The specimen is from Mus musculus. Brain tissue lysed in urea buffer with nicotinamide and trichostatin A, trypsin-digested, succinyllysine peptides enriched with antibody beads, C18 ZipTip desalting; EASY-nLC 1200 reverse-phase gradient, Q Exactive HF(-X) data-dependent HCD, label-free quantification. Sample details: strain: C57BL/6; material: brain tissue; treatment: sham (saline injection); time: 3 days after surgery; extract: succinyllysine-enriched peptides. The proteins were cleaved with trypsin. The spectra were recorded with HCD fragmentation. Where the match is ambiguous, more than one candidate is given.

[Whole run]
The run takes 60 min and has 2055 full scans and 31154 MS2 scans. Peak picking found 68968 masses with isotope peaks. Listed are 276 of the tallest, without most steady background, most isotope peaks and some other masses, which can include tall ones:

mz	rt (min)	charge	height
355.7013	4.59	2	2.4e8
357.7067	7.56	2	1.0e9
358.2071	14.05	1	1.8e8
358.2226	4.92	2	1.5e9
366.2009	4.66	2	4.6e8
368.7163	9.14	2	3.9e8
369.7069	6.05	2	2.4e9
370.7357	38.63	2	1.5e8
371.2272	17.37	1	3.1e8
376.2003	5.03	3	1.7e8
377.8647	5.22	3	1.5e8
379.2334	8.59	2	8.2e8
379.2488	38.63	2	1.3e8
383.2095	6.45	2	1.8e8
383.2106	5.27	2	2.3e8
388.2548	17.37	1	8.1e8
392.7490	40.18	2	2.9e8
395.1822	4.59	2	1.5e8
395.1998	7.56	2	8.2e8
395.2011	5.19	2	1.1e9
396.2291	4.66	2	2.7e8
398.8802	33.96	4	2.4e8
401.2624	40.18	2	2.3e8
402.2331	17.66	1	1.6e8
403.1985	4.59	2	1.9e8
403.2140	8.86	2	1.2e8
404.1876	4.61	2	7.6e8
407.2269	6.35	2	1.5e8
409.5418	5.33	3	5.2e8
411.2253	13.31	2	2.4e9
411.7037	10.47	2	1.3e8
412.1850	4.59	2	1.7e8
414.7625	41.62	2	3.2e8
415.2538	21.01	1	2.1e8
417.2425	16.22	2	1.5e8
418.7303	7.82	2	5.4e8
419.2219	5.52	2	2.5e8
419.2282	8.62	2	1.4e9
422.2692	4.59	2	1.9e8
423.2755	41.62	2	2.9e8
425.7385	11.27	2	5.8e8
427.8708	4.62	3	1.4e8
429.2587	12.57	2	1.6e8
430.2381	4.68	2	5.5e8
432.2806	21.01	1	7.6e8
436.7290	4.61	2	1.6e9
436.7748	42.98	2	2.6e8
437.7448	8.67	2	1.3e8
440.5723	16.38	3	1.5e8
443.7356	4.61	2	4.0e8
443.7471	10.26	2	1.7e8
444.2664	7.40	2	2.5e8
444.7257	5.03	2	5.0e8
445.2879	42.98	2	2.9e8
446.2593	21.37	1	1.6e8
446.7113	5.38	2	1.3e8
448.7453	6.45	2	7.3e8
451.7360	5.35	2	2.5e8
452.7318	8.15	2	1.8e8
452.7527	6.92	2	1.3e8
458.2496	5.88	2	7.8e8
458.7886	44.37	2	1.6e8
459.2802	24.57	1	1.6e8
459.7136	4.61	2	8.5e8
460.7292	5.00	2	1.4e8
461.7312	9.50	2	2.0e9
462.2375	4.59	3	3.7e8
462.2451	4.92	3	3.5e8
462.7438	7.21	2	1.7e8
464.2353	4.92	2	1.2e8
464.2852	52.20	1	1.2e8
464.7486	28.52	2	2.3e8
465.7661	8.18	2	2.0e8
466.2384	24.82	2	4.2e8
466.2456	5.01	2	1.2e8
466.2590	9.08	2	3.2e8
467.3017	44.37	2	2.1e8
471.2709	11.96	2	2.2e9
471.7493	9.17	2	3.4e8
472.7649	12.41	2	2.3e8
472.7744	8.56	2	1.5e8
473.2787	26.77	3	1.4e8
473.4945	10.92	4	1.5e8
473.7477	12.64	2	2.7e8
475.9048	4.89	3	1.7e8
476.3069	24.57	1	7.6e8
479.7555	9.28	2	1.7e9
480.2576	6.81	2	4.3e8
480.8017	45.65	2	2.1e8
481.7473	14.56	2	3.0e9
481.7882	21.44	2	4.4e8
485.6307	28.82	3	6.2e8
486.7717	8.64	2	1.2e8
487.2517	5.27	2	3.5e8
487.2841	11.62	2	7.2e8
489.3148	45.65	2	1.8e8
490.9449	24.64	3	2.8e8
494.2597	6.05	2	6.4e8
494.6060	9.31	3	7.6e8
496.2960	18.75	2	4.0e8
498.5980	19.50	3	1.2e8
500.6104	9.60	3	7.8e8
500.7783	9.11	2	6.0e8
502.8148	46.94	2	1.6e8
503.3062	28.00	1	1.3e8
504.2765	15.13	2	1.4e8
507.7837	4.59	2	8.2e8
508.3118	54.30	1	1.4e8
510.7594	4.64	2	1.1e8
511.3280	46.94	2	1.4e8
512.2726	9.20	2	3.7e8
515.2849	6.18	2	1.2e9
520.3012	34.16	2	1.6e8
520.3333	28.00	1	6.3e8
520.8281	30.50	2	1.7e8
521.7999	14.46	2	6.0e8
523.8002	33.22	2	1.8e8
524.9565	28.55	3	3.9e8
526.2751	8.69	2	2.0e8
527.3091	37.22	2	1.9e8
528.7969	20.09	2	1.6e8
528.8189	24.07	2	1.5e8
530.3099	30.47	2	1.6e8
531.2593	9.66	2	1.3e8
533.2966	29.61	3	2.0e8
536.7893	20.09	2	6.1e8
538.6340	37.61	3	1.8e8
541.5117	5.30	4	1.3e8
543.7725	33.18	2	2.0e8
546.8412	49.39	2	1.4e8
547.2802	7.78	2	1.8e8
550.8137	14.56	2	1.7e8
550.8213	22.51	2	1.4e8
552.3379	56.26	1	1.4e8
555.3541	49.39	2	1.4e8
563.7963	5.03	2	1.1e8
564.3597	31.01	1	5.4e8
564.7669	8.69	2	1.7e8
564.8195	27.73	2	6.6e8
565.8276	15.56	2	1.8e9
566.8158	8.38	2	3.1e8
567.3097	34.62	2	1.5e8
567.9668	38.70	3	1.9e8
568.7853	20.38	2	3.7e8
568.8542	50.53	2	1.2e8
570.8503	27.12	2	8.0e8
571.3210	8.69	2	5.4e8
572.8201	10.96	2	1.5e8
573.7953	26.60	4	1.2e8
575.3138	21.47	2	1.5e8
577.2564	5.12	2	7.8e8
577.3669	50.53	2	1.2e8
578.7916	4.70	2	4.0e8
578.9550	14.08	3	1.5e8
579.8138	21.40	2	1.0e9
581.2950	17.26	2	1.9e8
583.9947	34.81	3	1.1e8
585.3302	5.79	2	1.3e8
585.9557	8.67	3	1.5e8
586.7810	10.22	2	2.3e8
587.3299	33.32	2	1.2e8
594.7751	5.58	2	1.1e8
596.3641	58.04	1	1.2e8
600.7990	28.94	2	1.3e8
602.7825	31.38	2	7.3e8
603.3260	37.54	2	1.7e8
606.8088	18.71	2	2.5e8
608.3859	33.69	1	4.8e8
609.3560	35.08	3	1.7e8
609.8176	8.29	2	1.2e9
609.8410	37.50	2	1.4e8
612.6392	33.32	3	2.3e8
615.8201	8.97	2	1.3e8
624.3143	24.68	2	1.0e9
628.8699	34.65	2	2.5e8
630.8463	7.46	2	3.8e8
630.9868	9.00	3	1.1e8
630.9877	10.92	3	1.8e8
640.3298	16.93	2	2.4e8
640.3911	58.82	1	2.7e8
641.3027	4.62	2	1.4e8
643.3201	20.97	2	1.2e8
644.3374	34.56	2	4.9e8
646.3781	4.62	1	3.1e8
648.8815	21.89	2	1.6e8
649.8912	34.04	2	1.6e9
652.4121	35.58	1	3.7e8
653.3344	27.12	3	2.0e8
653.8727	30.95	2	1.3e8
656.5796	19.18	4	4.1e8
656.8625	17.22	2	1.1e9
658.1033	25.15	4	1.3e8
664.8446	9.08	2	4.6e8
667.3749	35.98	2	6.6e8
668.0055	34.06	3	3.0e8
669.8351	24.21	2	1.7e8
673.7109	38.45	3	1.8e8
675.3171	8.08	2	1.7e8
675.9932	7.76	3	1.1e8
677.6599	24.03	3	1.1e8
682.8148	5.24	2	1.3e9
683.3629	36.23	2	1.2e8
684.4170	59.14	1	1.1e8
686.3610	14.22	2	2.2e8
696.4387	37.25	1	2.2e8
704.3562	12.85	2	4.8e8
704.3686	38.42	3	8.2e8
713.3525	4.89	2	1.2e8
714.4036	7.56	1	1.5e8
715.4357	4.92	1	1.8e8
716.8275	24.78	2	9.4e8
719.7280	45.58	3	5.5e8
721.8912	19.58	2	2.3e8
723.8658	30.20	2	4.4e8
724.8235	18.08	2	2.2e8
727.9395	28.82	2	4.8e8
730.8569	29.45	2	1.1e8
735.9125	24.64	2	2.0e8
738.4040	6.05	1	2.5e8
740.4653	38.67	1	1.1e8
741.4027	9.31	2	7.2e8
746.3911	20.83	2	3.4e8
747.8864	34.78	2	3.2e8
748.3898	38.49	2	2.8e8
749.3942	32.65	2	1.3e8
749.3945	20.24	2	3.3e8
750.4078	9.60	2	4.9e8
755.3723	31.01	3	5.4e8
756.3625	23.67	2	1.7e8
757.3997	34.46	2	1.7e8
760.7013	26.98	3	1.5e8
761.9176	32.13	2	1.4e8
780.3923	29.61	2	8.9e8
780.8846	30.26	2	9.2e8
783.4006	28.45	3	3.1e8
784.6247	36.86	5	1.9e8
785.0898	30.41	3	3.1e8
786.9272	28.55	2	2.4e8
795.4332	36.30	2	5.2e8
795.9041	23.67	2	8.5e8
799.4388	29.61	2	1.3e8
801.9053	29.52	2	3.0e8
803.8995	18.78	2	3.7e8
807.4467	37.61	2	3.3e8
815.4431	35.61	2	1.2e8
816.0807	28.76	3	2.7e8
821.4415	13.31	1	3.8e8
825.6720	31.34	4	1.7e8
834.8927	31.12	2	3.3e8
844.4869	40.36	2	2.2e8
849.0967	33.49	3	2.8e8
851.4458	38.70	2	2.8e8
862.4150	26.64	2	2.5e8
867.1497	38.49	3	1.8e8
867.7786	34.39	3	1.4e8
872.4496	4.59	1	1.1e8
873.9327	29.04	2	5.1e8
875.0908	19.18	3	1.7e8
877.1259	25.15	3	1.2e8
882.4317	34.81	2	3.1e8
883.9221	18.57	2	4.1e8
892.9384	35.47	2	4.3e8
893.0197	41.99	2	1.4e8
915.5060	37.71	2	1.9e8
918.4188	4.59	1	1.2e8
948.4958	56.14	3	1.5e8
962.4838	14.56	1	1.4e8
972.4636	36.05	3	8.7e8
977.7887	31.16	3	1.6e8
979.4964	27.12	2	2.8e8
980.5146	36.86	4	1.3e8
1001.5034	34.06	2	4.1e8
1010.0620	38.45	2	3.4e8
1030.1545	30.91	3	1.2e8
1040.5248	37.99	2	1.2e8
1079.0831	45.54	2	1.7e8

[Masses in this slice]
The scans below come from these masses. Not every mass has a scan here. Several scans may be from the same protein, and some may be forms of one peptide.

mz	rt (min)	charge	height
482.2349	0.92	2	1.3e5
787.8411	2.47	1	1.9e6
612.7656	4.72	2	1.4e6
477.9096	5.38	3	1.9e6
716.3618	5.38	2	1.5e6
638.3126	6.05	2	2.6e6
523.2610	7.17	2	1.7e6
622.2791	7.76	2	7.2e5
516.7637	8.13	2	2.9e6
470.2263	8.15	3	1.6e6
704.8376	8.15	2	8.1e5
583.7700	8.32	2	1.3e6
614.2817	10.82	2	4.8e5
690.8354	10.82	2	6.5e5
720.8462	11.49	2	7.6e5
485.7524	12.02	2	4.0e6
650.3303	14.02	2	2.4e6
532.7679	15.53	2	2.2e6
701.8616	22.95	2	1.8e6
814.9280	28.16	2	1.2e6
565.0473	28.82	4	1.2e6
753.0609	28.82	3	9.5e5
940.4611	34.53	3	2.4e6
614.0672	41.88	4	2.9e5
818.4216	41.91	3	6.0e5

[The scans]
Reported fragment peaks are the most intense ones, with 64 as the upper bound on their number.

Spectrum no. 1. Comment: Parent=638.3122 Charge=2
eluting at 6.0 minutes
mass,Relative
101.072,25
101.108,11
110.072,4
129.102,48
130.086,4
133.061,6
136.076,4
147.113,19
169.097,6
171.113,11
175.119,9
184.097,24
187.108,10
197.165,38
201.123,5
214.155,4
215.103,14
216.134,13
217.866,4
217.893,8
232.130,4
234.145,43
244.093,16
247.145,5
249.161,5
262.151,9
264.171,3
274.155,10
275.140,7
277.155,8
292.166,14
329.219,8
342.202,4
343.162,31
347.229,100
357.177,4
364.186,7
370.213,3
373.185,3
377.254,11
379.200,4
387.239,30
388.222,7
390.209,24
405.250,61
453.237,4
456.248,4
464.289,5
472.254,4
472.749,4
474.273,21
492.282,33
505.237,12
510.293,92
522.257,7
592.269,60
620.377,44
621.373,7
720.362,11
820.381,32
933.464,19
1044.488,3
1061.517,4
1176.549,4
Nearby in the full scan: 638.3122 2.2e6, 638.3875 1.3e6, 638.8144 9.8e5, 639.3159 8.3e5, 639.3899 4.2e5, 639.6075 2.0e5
First choice: VDQLK(succ)SDQSR
ID confidence: confident
Source protein: Keratin, type II cytoskeletal 1 (KRT1, P04264, Homo sapiens) (or a close relative), a common contaminant
Fragment annotation: y1 at 175.119; y2 at 262.151; y3 at 390.209; y4 at 505.237; y5 at 592.269; y6 at 820.381; y7 at 933.464; y8 at 1061.517; y9 at 1176.549; b2 at 215.103; b3 at 343.162; b4 at 456.248; y3-NH3 at 373.185; y8-NH3 at 1044.488; y8-H2O++ at 522.257; a2 at 187.108; DQL internal at 357.177; immonium Q at 101.072

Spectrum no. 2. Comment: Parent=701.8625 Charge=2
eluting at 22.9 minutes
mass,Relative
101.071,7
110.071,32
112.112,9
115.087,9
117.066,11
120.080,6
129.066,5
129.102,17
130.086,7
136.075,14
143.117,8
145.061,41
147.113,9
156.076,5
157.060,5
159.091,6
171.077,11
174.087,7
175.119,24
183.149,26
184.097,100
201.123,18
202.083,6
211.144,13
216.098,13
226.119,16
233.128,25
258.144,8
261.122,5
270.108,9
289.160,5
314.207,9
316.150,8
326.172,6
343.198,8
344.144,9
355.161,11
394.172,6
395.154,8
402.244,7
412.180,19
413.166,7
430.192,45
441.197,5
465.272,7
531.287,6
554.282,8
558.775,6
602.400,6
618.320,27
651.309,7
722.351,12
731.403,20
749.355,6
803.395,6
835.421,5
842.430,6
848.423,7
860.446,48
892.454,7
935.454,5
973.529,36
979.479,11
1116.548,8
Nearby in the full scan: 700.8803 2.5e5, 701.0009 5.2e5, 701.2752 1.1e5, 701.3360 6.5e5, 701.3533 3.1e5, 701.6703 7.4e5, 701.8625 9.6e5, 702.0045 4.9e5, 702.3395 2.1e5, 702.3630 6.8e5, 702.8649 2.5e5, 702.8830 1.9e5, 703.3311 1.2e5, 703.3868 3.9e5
First choice: NSK(succ)IEISELNR
ID confidence: confident
Source protein: Keratin, type II cytoskeletal 1 (KRT1, P04264, Homo sapiens) (or a close relative), a common contaminant
Fragment annotation: y1 at 175.119; y2 at 289.160; y3 at 402.244; y4 at 531.287; y5 at 618.320; y6 at 731.403; y7 at 860.446; y8 at 973.529; b2 at 202.083; b3 at 430.192; y7-H2O at 842.430; b3-H2O at 412.180; b3-NH3 at 413.166; a2 at 174.087

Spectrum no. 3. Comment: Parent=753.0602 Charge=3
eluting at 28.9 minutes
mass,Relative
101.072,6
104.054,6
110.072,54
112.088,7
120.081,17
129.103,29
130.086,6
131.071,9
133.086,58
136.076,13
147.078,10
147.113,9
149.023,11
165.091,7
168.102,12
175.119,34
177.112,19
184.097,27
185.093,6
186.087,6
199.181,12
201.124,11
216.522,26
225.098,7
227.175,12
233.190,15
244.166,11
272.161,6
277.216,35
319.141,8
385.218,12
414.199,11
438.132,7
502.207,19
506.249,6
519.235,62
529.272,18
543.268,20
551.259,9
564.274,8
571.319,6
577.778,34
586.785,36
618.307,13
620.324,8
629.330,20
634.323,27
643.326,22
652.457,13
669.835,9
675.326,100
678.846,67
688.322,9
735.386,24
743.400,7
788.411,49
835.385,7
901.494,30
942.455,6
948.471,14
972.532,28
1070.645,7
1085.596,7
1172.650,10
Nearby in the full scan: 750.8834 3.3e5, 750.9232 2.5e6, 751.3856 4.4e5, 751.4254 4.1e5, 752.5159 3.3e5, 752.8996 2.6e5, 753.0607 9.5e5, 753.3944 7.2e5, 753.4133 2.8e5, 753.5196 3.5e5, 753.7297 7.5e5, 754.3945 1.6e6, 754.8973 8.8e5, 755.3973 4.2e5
First choice: ANK(succ)HHFLHSLALLGVPSC(cam)R
ID confidence: confident
Source protein: Transmembrane protein 256 (Tmem256, Q5F285)
Fragment annotation: y1 at 175.119; y4 at 519.235; y5 at 618.307; y6 at 675.326; y7 at 788.411; y8 at 901.494; y9 at 972.532; y11 at 1172.650; b2 at 186.087; b3 at 414.199; b4 at 551.259; b5 at 688.322; b6 at 835.385; b7 at 948.471; b8++ at 543.268; b9++ at 586.785; b10++ at 643.326; b11++ at 678.846; b12++ at 735.386; y4-NH3 at 502.207; b9-H2O++ at 577.778; b10-H2O++ at 634.323; b11-H2O++ at 669.835; PS internal at 185.093; LL-CO internal at 199.181; SL internal at 201.124; HS internal at 225.098; LL internal at 227.175; SLA internal at 272.161; immonium H at 110.072; immonium R-NH3 at 112.088; immonium F at 120.081

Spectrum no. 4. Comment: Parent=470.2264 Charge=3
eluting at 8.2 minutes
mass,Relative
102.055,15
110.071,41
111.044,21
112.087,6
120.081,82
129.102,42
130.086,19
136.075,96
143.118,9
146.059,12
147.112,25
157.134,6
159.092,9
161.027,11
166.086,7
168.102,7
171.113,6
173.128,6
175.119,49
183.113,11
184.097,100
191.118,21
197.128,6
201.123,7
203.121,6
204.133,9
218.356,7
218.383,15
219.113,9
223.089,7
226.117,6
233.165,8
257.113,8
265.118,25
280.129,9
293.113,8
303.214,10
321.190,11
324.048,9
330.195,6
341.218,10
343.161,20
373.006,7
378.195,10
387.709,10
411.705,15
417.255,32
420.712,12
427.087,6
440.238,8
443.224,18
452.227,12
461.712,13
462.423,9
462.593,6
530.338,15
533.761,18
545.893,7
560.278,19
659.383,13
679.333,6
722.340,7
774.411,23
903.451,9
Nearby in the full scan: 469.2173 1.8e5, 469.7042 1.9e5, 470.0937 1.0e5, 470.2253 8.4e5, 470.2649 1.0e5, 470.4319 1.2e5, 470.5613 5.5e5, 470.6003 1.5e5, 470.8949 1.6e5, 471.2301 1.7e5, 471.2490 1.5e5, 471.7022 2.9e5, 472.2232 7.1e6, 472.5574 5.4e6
First choice: NK(succ)YEDEINKR
ID confidence: confident
Source protein: Keratin, type II cytoskeletal 1 (KRT1, P04264, Homo sapiens) (or a close relative), a common contaminant
Fragment annotation: y1 at 175.119; y2 at 303.214; y3 at 417.255; y4 at 530.338; y5 at 659.383; y5++ at 330.195; y6 at 774.411; y6++ at 387.709; y7 at 903.451; y7++ at 452.227; y8++ at 533.761; b2 at 343.161; y5-H2O++ at 321.190; y7-H2O++ at 443.224; immonium E at 102.055; immonium R-NH3 at 112.087; immonium Y at 136.075

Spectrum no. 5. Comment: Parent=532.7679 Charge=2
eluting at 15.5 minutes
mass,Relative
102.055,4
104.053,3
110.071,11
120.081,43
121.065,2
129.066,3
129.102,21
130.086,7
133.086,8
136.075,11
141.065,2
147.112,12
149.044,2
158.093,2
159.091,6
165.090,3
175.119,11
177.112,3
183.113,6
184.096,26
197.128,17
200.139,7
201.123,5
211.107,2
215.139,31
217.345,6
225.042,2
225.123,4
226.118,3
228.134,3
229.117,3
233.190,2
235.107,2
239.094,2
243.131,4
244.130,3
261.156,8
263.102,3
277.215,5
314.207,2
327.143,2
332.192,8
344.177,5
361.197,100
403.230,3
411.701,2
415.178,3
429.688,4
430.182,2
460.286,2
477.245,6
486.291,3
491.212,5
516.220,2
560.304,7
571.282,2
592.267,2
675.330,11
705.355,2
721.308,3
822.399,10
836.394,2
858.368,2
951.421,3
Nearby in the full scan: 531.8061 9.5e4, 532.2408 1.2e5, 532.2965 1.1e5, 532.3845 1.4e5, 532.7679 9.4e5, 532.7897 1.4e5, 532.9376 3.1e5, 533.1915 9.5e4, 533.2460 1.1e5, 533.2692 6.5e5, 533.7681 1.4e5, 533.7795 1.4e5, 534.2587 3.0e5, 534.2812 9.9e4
First choice: ELFDK(succ)ANK
ID confidence: confident
Source protein: Transmembrane protein 256 (Tmem256, Q5F285)
Fragment annotation: y1 at 147.112; y2 at 261.156; y3 at 332.192; y4 at 560.304; y5 at 675.330; y6 at 822.399; y6++ at 411.701; b2 at 243.131; y1-H2O at 129.102; y1-NH3 at 130.086; y2-NH3 at 244.130; b2-H2O at 225.123; a1 at 102.055; a2 at 215.139; FDK(succ) internal at 491.212; immonium F at 120.081

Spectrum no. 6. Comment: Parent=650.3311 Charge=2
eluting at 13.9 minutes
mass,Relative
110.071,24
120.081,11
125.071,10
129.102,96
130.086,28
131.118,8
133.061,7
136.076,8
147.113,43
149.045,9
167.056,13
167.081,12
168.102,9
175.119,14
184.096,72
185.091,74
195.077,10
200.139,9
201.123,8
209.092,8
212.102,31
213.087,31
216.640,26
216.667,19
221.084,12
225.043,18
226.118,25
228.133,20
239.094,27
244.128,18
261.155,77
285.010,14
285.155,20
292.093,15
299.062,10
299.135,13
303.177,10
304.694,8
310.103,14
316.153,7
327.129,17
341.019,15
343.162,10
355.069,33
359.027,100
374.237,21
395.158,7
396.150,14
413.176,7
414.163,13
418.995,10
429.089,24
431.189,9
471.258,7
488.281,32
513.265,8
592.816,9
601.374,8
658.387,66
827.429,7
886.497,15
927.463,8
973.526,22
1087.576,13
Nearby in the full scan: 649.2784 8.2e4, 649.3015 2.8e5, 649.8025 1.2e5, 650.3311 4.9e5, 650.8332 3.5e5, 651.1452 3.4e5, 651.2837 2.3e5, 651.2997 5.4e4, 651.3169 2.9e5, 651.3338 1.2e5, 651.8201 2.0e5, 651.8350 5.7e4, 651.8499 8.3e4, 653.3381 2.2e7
First choice: DPNSK(succ)GLNLNK
ID confidence: confident
Source protein: Glutathione reductase, mitochondrial (Gsr, P47791)
Fragment annotation: y1 at 147.113; y2 at 261.155; y3 at 374.237; y4 at 488.281; y6 at 658.387; y7 at 886.497; y8 at 973.526; y9 at 1087.576; y10++ at 592.816; b2 at 213.087; b3 at 327.129; b4 at 414.163; y1-H2O at 129.102; y1-NH3 at 130.086; y2-NH3 at 244.128; y4-NH3 at 471.258; b2-H2O at 195.077; b3-NH3 at 310.103; b4-H2O at 396.150; a2 at 185.091; a3 at 299.135; LN-CO internal at 200.139; PN internal at 212.102; LN internal at 228.133; GLN internal at 285.155; K(succ)GLN internal at 513.265

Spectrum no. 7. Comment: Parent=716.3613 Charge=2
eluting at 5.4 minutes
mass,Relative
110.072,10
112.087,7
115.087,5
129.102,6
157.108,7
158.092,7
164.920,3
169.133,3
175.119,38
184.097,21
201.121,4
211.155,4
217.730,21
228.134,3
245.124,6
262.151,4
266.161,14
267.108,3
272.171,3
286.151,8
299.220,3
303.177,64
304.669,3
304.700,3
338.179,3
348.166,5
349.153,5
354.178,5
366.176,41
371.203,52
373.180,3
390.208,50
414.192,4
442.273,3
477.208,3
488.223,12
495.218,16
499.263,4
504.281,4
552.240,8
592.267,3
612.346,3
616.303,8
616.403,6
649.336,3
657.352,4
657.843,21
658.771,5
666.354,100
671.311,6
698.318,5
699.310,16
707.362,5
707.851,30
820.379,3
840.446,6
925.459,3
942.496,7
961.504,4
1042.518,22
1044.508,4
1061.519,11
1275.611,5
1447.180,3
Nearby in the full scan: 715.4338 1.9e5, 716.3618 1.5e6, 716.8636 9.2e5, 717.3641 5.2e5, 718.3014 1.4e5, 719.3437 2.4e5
Compared with scan 1, the neutral mass is about 156.10 Da heavier. Shared peaks include that scan's y1, y2, y3, y5, y6 and y8. Moved by the same mass: scan 1's b2 to 371.203 (b3 here), b3 to 499.263 (b4 here), b4 to 612.346 (b5 here).
First choice: RVDQLK(succ)SDQSR
ID confidence: confident
Source protein: Keratin, type II cytoskeletal 1 (KRT1, P04264, Homo sapiens) (or a close relative), a common contaminant
Fragment annotation: y1 at 175.119; y2 at 262.151; y3 at 390.208; y5 at 592.267; y6 at 820.379; y8 at 1061.519; y10 at 1275.611; b3 at 371.203; b4 at 499.263; b5 at 612.346; b8 at 1042.518; y1-H2O at 157.108; y1-NH3 at 158.092; y2-NH3 at 245.124; y3-NH3 at 373.180; b3-NH3 at 354.178; parent-H2O++ at 707.362; parent-NH3++ at 707.851; immonium R-NH3 at 112.087

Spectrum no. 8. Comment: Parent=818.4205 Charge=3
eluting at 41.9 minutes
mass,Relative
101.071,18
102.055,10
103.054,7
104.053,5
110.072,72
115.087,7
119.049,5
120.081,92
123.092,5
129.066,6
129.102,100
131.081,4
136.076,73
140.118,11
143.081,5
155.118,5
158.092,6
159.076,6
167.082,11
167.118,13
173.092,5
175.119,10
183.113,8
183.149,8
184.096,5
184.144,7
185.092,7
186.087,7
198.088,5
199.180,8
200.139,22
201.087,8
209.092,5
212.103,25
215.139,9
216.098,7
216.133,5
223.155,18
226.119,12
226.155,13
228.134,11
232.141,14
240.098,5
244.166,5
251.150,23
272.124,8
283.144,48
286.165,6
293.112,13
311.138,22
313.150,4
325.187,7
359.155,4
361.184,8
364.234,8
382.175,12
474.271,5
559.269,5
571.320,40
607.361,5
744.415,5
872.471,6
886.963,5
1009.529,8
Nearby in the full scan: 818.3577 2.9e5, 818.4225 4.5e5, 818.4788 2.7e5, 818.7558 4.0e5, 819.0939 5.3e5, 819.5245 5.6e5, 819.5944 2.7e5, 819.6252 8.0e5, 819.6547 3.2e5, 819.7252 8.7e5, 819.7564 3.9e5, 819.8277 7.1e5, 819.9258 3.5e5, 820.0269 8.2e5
First choice: FYAAEVTSALMFLHQHGVIYR
ID confidence: probable
Source protein: Protein kinase C epsilon type (Prkce, P16054)
Fragment annotation: y1 at 175.119; y5 at 607.361; y6 at 744.415; y7 at 872.471; y8 at 1009.529; y15++ at 886.963; b2 at 311.138; b3 at 382.175; y1-NH3 at 158.092; a2 at 283.144; AAE internal at 272.124; immonium Q at 101.071; immonium E at 102.055; immonium M at 104.053; immonium H at 110.072; immonium F at 120.081; immonium Y at 136.076

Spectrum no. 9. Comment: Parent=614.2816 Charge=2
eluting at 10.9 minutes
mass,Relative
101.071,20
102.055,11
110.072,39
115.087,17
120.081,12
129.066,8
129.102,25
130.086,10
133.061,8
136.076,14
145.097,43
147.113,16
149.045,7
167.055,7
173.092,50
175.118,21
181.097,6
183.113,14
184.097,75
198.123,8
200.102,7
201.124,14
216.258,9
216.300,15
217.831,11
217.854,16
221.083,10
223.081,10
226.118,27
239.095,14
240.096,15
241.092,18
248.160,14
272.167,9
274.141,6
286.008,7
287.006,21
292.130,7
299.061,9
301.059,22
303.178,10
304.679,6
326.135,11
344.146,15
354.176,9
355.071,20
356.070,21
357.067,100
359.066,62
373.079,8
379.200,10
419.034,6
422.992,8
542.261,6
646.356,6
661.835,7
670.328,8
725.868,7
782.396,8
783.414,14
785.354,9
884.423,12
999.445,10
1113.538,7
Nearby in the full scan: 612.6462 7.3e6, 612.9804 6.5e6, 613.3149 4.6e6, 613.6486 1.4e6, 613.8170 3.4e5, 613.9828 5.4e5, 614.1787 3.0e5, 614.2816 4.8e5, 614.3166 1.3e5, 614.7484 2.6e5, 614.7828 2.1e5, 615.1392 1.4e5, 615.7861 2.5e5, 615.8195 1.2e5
First choice: K(succ)DVDGAYMTK
ID confidence: probable
Source protein: Keratin, type II cytoskeletal 1 (KRT1, P04264, Homo sapiens) (or a close relative), a common contaminant
Fragment annotation: y1 at 147.113; y2 at 248.160; y3 at 379.200; y4 at 542.261; y6 at 670.328; y7 at 785.354; y8 at 884.423; y9 at 999.445; b2 at 344.146; y1-H2O at 129.102; y1-NH3 at 130.086; b2-H2O at 326.135; a1 at 201.124; immonium Y at 136.076

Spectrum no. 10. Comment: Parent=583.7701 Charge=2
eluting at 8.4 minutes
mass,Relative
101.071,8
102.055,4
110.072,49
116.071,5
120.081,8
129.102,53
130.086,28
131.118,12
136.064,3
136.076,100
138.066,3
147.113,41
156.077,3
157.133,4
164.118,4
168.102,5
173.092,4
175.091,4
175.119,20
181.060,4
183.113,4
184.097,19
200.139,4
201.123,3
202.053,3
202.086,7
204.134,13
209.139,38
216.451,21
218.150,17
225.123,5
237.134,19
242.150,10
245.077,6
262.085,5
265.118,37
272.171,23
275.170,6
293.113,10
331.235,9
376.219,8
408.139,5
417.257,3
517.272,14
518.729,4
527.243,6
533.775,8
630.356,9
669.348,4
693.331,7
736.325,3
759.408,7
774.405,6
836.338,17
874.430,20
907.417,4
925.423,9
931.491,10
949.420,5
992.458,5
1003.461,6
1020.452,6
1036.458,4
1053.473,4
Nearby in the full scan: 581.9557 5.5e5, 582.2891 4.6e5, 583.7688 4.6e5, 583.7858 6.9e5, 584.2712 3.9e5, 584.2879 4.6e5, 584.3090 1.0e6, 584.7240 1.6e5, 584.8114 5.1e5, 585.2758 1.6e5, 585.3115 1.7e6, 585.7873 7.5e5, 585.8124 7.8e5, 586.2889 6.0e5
First choice: YEDEINK(succ)R
ID confidence: confident
Source protein: Keratin, type II cytoskeletal 1 (KRT1, P04264, Homo sapiens) (or a close relative), a common contaminant
Fragment annotation: y1 at 175.119; y3 at 517.272; y4 at 630.356; y6 at 874.430; y7 at 1003.461; b2 at 293.113; b3 at 408.139; a2 at 265.118; immonium E at 102.055; immonium Y at 136.076

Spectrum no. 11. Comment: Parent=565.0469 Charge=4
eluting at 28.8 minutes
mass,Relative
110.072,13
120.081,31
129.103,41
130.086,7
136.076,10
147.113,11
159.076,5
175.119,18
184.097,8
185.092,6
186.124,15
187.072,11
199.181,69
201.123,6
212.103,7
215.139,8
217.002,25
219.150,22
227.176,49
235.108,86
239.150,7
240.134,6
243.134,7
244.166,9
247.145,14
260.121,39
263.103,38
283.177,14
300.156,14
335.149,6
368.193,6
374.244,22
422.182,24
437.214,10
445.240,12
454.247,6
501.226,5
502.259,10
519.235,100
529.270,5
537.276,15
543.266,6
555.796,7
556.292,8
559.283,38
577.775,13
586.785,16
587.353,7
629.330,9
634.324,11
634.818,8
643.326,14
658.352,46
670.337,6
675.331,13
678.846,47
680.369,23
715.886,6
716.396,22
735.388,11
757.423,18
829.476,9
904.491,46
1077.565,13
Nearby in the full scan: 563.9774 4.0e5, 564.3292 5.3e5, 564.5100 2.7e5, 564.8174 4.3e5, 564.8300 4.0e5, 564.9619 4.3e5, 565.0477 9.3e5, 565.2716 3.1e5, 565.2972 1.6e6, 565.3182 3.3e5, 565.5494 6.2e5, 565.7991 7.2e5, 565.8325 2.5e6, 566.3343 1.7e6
Same neutral mass as scan 3, in a different charge state and at about the same time. The peaks in common include that scan's b8++, b9++, b10++, b11++, b12++, y1, y4 and y6.
First choice: ANK(succ)HHFLHSLALLGVPSC(cam)R
ID confidence: confident
Source protein: Transmembrane protein 256 (Tmem256, Q5F285)
Fragment annotation: y1 at 175.119; y2 at 335.149; y3 at 422.182; y4 at 519.235; y4++ at 260.121; y6 at 675.331; b8++ at 543.266; b9++ at 586.785; b10++ at 643.326; b11++ at 678.846; b12++ at 735.388; y4-H2O at 501.226; b9-H2O++ at 577.775; b10-H2O++ at 634.324; b10-NH3++ at 634.818; b11-NH3++ at 670.337; immonium H at 110.072; immonium F at 120.081
Looks chimeric with: IIFVVGGPGSGK (2+, m/z 565.83): y1 at 147.113; b2 at 227.176; b3 at 374.244; y5 at 445.240; y6 at 502.259; y7 at 559.283; y8 at 658.352; y9 at 757.423; y10 at 904.491

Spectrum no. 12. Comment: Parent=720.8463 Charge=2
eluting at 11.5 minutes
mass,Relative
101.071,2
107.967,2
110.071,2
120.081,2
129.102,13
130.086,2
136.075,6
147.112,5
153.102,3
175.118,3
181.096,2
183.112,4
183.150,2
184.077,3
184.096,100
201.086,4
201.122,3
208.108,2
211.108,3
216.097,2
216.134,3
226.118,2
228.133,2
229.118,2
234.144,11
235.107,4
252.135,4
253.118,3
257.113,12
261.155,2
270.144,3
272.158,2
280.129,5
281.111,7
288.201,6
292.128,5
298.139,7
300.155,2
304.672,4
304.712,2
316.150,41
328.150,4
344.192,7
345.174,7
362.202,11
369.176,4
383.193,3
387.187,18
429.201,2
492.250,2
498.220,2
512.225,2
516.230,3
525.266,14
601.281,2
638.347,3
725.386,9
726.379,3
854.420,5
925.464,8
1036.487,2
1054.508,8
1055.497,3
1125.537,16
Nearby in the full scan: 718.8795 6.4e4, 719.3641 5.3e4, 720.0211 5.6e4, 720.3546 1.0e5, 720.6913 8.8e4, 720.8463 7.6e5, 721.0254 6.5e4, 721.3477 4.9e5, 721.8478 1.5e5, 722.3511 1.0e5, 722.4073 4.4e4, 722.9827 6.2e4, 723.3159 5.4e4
First choice: SK(succ)AEAESLYQSK
ID confidence: confident
Source protein: Keratin, type II cytoskeletal 1 (KRT1, P04264, Homo sapiens) (or a close relative), a common contaminant
Fragment annotation: y1 at 147.112; y2 at 234.144; y3 at 362.202; y4 at 525.266; y5 at 638.347; y6 at 725.386; y7 at 854.420; y8 at 925.464; y9 at 1054.508; y10 at 1125.537; b2 at 316.150; b3 at 387.187; b4 at 516.230; y1-H2O at 129.102; y1-NH3 at 130.086; y2-H2O at 216.134; y3-H2O at 344.192; y3-NH3 at 345.174; y9-H2O at 1036.487; b2-H2O at 298.139; b3-H2O at 369.176; b4-H2O at 498.220; SL-H2O internal at 183.112; AE internal at 201.086; SL internal at 201.122; QS internal at 216.097; K(succ)A-CO internal at 272.158; YQ internal at 292.128; K(succ)A internal at 300.155; immonium Q at 101.071; immonium Y at 136.075

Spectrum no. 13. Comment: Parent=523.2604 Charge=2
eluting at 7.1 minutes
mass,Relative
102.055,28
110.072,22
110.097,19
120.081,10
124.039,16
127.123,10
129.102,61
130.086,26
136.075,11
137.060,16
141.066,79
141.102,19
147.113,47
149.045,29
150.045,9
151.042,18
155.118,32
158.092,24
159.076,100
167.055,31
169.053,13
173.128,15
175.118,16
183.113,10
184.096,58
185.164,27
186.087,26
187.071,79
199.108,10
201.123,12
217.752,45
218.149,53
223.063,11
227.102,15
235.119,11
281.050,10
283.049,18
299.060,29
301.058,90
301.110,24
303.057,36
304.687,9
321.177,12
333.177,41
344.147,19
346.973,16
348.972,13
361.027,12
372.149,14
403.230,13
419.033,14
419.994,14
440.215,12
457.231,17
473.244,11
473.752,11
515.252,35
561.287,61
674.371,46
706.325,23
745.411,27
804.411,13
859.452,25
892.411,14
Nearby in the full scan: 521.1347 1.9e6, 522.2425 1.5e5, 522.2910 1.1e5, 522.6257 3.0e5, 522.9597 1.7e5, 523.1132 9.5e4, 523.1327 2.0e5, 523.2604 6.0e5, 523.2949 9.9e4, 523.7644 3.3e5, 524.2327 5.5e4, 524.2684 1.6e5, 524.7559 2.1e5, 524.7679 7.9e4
First choice: GENALK(succ)DAK
ID confidence: confident
Source protein: Keratin, type II cytoskeletal 1 (KRT1, P04264, Homo sapiens) (or a close relative), a common contaminant
Fragment annotation: y1 at 147.113; y2 at 218.149; y3 at 333.177; y4 at 561.287; y5 at 674.371; y6 at 745.411; y7 at 859.452; b2 at 187.071; b3 at 301.110; b4 at 372.149; y1-H2O at 129.102; y1-NH3 at 130.086; y2-NH3 at 201.123; a2 at 159.076; LK(succ)D internal at 457.231; immonium E at 102.055

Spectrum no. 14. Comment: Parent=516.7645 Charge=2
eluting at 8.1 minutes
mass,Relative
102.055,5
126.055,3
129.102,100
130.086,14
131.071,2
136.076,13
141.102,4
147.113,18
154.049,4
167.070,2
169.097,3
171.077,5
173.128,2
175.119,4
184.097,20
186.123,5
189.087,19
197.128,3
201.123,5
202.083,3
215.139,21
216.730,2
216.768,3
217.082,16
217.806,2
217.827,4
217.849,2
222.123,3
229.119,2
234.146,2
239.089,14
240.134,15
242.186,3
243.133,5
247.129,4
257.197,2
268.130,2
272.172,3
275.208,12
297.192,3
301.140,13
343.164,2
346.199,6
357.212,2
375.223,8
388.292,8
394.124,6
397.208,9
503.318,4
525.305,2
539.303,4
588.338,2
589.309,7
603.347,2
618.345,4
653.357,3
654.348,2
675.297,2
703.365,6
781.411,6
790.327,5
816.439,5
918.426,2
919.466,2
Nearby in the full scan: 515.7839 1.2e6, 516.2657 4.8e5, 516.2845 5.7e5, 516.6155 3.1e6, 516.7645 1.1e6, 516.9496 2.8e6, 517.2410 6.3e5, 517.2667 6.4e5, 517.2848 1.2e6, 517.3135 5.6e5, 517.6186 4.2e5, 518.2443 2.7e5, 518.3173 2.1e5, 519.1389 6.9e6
First choice: SEIDNVK(succ)K
ID confidence: confident
Source protein: Keratin, type II cytoskeletal 1 (KRT1, P04264, Homo sapiens) (or a close relative), a common contaminant
Fragment annotation: y1 at 147.113; y2 at 375.223; y4 at 588.338; y5 at 703.365; y6 at 816.439; b2 at 217.082; y1-H2O at 129.102; y1-NH3 at 130.086; y2-H2O at 357.212; a2 at 189.087; immonium E at 102.055

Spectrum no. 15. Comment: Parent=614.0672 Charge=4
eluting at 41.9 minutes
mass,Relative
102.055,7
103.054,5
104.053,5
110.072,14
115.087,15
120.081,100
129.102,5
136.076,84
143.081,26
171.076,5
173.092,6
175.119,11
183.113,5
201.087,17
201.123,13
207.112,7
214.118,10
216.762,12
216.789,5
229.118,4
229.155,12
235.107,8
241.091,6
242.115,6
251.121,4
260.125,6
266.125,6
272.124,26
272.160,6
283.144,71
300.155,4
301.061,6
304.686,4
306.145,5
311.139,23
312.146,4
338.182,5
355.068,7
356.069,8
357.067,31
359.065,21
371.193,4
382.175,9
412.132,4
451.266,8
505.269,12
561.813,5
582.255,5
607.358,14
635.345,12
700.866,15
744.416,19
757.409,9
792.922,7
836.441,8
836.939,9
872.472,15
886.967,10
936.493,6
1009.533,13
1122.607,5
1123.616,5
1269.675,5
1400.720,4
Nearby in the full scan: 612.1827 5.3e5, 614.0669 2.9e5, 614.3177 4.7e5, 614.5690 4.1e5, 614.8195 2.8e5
Same neutral mass as scan 8, in a different charge state and at about the same time. Shared peaks include scan 8's b2, b3, y1, y5, y6, y7, y8 and y15++.
First choice: FYAAEVTSALMFLHQHGVIYR
ID confidence: confident
Source protein: Protein kinase C epsilon type (Prkce, P16054)
Fragment annotation: y1 at 175.119; y2 at 338.182; y3 at 451.266; y5 at 607.358; y6 at 744.416; y7 at 872.472; y8 at 1009.533; y8++ at 505.269; y9 at 1122.607; y9++ at 561.813; y10 at 1269.675; y10++ at 635.345; y11 at 1400.720; y11++ at 700.866; y12++ at 757.409; y13++ at 792.922; y14++ at 836.441; y15++ at 886.967; y16++ at 936.493; b2 at 311.139; b3 at 382.175; b5 at 582.255; a2 at 283.144; AA-CO internal at 115.087; AA internal at 143.081; AE-CO internal at 173.092; VT-H2O internal at 183.113; AE internal at 201.087; VT internal at 201.123; YA-CO internal at 207.112; EV internal at 229.118; YA internal at 235.107; TSA-H2O internal at 242.115; TSA internal at 260.125; HQ internal at 266.125; AAE internal at 272.124; SAL internal at 272.160; AEV internal at 300.155; YAA internal at 306.145; AAEV internal at 371.193; immonium E at 102.055; immonium M at 104.053; immonium H at 110.072; immonium F at 120.081; immonium Y at 136.076; y14++ M+1 at 836.939; y9 M+1 at 1123.616

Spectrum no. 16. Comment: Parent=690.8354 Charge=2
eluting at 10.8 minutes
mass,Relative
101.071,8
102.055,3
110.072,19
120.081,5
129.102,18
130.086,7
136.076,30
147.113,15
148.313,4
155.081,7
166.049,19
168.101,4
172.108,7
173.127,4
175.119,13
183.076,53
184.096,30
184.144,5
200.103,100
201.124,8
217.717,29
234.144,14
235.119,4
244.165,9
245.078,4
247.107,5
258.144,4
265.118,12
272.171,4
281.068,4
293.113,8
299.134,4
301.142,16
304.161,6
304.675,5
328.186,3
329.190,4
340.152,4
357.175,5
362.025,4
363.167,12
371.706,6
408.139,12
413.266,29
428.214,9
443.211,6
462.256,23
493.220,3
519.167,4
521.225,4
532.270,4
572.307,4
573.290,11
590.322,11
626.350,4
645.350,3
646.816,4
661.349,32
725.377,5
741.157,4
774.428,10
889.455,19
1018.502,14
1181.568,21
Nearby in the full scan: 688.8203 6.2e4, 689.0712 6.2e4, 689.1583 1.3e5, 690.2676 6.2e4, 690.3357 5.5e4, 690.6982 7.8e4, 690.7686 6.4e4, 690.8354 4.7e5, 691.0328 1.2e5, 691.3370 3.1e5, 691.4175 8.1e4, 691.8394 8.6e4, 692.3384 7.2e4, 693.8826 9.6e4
First choice: AQYEDIAQK(succ)SK
ID confidence: confident
Source protein: Keratin, type II cytoskeletal 1 (KRT1, P04264, Homo sapiens) (or a close relative), a common contaminant
Fragment annotation: y1 at 147.113; y2 at 234.144; y3 at 462.256; y4 at 590.322; y5 at 661.349; y6 at 774.428; y7 at 889.455; y8 at 1018.502; y9 at 1181.568; b2 at 200.103; b3 at 363.167; y1-H2O at 129.102; y1-NH3 at 130.086; y4-H2O at 572.307; y4-NH3 at 573.290; b2-NH3 at 183.076; a2 at 172.108; ED internal at 245.078; YE-CO internal at 265.118; YE internal at 293.113; QK(succ) internal at 357.175; YED internal at 408.139; AQK(succ) internal at 428.214; YEDI internal at 521.225; immonium Q at 101.071; immonium E at 102.055; immonium Y at 136.076

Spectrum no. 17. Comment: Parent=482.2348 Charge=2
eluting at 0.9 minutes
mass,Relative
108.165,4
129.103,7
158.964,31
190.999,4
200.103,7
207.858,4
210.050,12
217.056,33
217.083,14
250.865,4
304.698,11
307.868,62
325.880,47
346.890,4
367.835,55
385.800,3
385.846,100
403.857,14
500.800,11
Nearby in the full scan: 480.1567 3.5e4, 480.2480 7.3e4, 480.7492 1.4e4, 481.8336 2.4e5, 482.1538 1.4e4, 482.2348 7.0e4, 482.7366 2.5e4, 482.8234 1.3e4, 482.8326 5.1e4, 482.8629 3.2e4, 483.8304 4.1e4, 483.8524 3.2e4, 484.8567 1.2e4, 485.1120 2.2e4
First choice: no confident match

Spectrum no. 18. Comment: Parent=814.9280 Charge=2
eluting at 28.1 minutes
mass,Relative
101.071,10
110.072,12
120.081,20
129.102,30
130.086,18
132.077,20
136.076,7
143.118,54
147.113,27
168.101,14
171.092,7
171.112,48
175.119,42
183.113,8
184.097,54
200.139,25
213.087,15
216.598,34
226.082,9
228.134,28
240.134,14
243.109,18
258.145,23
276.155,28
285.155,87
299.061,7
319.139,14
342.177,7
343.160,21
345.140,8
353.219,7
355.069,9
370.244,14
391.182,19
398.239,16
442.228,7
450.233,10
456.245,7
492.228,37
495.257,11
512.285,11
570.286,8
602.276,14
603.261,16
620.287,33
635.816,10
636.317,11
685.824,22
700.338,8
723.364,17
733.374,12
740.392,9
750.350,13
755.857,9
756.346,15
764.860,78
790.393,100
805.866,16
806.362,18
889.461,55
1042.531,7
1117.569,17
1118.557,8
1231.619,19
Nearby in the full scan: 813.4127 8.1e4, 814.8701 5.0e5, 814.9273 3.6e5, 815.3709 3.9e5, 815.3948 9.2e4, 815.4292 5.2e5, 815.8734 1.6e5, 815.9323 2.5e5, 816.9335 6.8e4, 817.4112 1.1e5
First choice: GLNLNK(succ)VGIQTDEK
ID confidence: confident
Source protein: Glutathione reductase, mitochondrial (Gsr, P47791)
Fragment annotation: y1 at 147.113; y2 at 276.155; y3 at 391.182; y4 at 492.228; y5 at 620.287; y6 at 733.374; y7 at 790.393; y8 at 889.461; y9 at 1117.569; y10 at 1231.619; b2 at 171.112; b3 at 285.155; b4 at 398.239; b5 at 512.285; b6 at 740.392; y1-H2O at 129.102; y1-NH3 at 130.086; y2-H2O at 258.145; y5-H2O at 602.276; y5-NH3 at 603.261; b5-NH3 at 495.257; b6-NH3 at 723.364; a2 at 143.118; a4 at 370.244; LN-CO internal at 200.139; LN internal at 228.134; NLN internal at 342.177; NK(succ) internal at 343.160; QTD internal at 345.140; NK(succ)V internal at 442.228; LNK(succ) internal at 456.245; NLNK(succ) internal at 570.286; immonium Q at 101.071

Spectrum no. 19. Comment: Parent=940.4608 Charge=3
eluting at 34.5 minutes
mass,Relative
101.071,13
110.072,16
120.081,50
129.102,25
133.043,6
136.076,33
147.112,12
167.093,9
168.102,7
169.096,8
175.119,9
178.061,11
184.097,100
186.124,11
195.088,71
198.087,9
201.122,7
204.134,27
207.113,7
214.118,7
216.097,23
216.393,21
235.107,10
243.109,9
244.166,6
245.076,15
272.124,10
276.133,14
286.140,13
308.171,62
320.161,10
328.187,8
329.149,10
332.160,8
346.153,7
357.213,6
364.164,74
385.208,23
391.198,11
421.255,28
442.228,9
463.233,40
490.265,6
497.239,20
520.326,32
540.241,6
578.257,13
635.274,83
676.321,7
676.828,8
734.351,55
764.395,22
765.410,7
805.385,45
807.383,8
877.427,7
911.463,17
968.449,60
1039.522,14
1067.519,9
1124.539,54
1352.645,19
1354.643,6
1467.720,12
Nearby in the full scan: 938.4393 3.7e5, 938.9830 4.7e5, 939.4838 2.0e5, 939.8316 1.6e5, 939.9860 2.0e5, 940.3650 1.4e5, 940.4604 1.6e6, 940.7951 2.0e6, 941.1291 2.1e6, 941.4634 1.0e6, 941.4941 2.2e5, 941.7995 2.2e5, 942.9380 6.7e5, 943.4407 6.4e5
First choice: GHILVDEFQNTNVK(succ)GVYAVGDVC(cam)GK
ID confidence: confident
Source protein: Glutathione reductase, mitochondrial (Gsr, P47791)
Fragment annotation: y1 at 147.112; y2 at 204.134; y3 at 364.164; y4 at 463.233; y5 at 578.257; y7 at 734.351; y8 at 805.385; y9 at 968.449; y10 at 1067.519; y11 at 1124.539; y12 at 1352.645; y12++ at 676.828; b2 at 195.088; b3 at 308.171; b4 at 421.255; b5 at 520.326; b7 at 764.395; b8 at 911.463; b9 at 1039.522; b13 at 1467.720; y1-H2O at 129.102; y2-H2O at 186.124; y3-H2O at 346.153; b12-NH3++ at 676.321; a2 at 167.093; NT-H2O internal at 198.087; YA-CO internal at 207.113; NV internal at 214.118; NT internal at 216.097; YA internal at 235.107; QN internal at 243.109; DE internal at 245.076; VGD internal at 272.124; FQ internal at 276.133; K(succ)G internal at 286.140; GVY internal at 320.161; VK(succ) internal at 328.187; VK(succ)G internal at 385.208; GVYA internal at 391.198; NVK(succ) internal at 442.228; immonium Q at 101.071; immonium H at 110.072; immonium F at 120.081; immonium C(cam) at 133.043; immonium Y at 136.076

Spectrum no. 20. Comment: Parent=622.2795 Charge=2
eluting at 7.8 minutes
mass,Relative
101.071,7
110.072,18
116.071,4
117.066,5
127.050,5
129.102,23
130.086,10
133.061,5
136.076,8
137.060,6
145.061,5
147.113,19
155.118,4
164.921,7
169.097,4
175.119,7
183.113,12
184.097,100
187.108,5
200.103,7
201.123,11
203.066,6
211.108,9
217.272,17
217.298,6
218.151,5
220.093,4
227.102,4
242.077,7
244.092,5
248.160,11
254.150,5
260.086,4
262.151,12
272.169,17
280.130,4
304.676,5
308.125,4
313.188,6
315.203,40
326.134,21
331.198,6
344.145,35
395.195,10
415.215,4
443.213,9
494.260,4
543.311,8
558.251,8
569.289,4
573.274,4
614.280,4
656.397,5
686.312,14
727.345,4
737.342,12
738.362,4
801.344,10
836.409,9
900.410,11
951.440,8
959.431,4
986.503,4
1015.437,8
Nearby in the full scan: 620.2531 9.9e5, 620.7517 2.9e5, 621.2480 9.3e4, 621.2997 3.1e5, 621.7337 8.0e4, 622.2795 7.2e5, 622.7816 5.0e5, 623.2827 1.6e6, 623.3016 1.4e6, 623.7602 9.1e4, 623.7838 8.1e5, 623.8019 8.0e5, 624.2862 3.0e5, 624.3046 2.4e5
Relative to scan 9, the neutral mass is about 16.00 Da heavier. Recurring here: scan 9's b2, y1 and y2. Moved by the same mass: scan 9's y3 to 395.195, y7 to 801.344, y8 to 900.410, y9 to 1015.437.
First choice: K(succ)DVDGAYM(ox)TK
ID confidence: confident
Source protein: Keratin, type II cytoskeletal 1 (KRT1, P04264, Homo sapiens) (or a close relative), a common contaminant
Fragment annotation: y1 at 147.113; y2 at 248.160; y3 at 395.195; y7 at 801.344; y8 at 900.410; y9 at 1015.437; b2 at 344.145; b3 at 443.213; y1-H2O at 129.102; y1-NH3 at 130.086; y3-CH4SO at 331.198; y4-CH4SO at 494.260; y7-CH4SO at 737.342; y8-CH4SO at 836.409; y9-CH4SO at 951.440; b2-H2O at 326.134; a1 at 201.123; a3 at 415.215; DGA internal at 244.092; immonium Y at 136.076

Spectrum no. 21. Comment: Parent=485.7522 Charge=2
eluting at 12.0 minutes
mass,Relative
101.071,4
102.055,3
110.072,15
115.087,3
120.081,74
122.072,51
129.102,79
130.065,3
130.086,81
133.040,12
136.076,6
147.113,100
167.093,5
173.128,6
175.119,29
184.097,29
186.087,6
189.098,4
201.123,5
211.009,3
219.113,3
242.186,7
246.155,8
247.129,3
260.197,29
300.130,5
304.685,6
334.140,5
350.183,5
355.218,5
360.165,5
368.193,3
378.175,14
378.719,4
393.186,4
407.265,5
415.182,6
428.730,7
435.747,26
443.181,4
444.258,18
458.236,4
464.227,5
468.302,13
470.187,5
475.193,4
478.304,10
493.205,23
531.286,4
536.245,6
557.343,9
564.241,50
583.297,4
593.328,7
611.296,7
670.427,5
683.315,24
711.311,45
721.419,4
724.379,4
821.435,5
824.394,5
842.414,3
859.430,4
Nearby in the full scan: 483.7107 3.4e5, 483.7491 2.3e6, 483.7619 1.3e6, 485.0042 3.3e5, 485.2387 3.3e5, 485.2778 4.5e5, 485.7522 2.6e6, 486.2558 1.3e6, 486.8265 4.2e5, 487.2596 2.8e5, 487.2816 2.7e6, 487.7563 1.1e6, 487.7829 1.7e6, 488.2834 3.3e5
First choice: no confident match

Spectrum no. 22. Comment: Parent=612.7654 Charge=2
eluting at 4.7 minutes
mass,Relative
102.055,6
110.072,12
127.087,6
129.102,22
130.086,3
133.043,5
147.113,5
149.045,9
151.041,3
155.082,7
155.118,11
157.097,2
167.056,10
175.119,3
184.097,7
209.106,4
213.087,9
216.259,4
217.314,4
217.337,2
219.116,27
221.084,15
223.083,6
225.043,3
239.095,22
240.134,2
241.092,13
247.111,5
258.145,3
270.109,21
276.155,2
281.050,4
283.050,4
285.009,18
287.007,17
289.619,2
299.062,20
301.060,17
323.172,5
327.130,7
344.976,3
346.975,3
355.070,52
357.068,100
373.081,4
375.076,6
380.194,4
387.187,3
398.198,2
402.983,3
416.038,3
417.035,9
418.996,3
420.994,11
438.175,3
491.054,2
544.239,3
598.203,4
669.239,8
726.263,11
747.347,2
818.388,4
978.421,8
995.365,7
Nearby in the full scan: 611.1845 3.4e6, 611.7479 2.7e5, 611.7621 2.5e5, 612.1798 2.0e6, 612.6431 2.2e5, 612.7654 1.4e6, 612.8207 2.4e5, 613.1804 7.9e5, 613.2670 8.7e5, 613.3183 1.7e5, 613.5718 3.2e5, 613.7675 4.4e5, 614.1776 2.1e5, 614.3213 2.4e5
First choice: M(ox)VC(cam)ANK(succ)EEK
ID confidence: probable
Source protein: Glutathione reductase, mitochondrial (Gsr, P47791)
Fragment annotation: y1 at 147.113; y2 at 276.155; y5 at 747.347; y6 at 818.388; y7 at 978.421; b2 at 247.111; y1-H2O at 129.102; y1-NH3 at 130.086; y2-H2O at 258.145; y3-H2O at 387.187; a2 at 219.116; immonium E at 102.055; immonium C(cam) at 133.043

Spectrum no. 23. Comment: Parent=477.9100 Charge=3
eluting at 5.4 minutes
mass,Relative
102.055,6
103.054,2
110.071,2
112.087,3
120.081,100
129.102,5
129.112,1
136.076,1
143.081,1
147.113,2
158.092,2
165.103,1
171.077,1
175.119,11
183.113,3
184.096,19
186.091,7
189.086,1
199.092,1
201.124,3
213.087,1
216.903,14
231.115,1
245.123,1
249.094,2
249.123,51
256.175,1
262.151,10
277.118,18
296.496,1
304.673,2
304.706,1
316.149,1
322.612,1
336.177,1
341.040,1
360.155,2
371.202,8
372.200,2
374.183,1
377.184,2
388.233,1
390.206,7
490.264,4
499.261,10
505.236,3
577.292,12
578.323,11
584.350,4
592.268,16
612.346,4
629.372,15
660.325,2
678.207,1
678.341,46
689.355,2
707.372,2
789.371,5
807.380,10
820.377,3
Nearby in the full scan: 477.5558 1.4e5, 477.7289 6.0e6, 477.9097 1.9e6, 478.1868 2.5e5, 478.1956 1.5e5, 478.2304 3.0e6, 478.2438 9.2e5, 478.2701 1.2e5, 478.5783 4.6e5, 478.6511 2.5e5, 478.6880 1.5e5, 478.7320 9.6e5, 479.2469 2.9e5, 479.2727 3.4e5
The same neutral mass as scan 7, at another charge and at about the same time. Recurring here: scan 7's b3, b4, b5, y1, y2, y3, y5 and y6.
First choice: RVDQLK(succ)SDQSR
ID confidence: confident
Source protein: Keratin, type II cytoskeletal 1 (KRT1, P04264, Homo sapiens) (or a close relative), a common contaminant
Fragment annotation: y1 at 175.119; y2 at 262.151; y3 at 390.206; y4 at 505.236; y5 at 592.268; y6 at 820.377; b2 at 256.175; b3 at 371.202; b4 at 499.261; b5 at 612.346; y1-NH3 at 158.092; y2-NH3 at 245.123; y3-H2O at 372.200; b2-NH3++ at 120.081; a1 at 129.112; a5 at 584.350; immonium R-NH3 at 112.087

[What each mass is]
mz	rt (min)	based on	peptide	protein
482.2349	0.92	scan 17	unassigned	-
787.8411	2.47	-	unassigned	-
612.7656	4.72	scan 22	M(ox)VC(cam)ANK(succ)EEK	Gsr
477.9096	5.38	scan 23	RVDQLK(succ)SDQSR	KRT1 of Homo sapiens (or a close relative), a contaminant
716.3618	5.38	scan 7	RVDQLK(succ)SDQSR	KRT1 of Homo sapiens (or a close relative), a contaminant
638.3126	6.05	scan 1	VDQLK(succ)SDQSR	KRT1 of Homo sapiens (or a close relative), a contaminant
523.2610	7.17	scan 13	GENALK(succ)DAK	KRT1 of Homo sapiens (or a close relative), a contaminant
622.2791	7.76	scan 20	K(succ)DVDGAYM(ox)TK	KRT1 of Homo sapiens (or a close relative), a contaminant
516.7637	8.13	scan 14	SEIDNVK(succ)K	KRT1 of Homo sapiens (or a close relative), a contaminant
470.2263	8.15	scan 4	NK(succ)YEDEINKR	KRT1 of Homo sapiens (or a close relative), a contaminant
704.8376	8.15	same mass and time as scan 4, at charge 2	NK(succ)YEDEINKR	KRT1 of Homo sapiens (or a close relative), a contaminant
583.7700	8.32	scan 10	YEDEINK(succ)R	KRT1 of Homo sapiens (or a close relative), a contaminant
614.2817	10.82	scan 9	K(succ)DVDGAYMTK	KRT1 of Homo sapiens (or a close relative), a contaminant
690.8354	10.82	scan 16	AQYEDIAQK(succ)SK	KRT1 of Homo sapiens (or a close relative), a contaminant
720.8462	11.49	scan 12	SK(succ)AEAESLYQSK	KRT1 of Homo sapiens (or a close relative), a contaminant
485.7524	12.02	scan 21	unassigned	-
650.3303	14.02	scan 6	DPNSK(succ)GLNLNK	Gsr
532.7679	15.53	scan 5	ELFDK(succ)ANK	Tmem256
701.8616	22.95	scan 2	NSK(succ)IEISELNR	KRT1 of Homo sapiens (or a close relative), a contaminant
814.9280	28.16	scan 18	GLNLNK(succ)VGIQTDEK	Gsr
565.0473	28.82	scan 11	ANK(succ)HHFLHSLALLGVPSC(cam)R	Tmem256
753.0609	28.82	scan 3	ANK(succ)HHFLHSLALLGVPSC(cam)R	Tmem256
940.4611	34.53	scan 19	GHILVDEFQNTNVK(succ)GVYAVGDVC(cam)GK	Gsr
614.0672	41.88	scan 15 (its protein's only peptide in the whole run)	FYAAEVTSALMFLHQHGVIYR	Prkce (rests on one peptide)
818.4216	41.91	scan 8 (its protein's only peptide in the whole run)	FYAAEVTSALMFLHQHGVIYR	Prkce (rests on one peptide)

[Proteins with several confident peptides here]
- Scans 1, 2, 4, 7, 9, 10, 12, 13, 14, 16, 20 and 23: 10 peptides of Keratin, type II cytoskeletal 1 (KRT1, P04264, Homo sapiens), a common contaminant. These scans cover residues 241-251, 268-277, 289-298, 356-376, 393-403, 410-417 and 433-441 of its 644 residues. 2 of the peptides could also come from a close relative.
- Scans 3, 5 and 11: 2 peptides of Transmembrane protein 256 (Tmem256, Q5F285). These scans cover residues 39-62 of its 113 residues.
- Scans 6, 18, 19 and 22: 4 peptides of Glutathione reductase, mitochondrial (Gsr, P47791). These scans cover residues 314-357 and 443-451 of its 500 residues.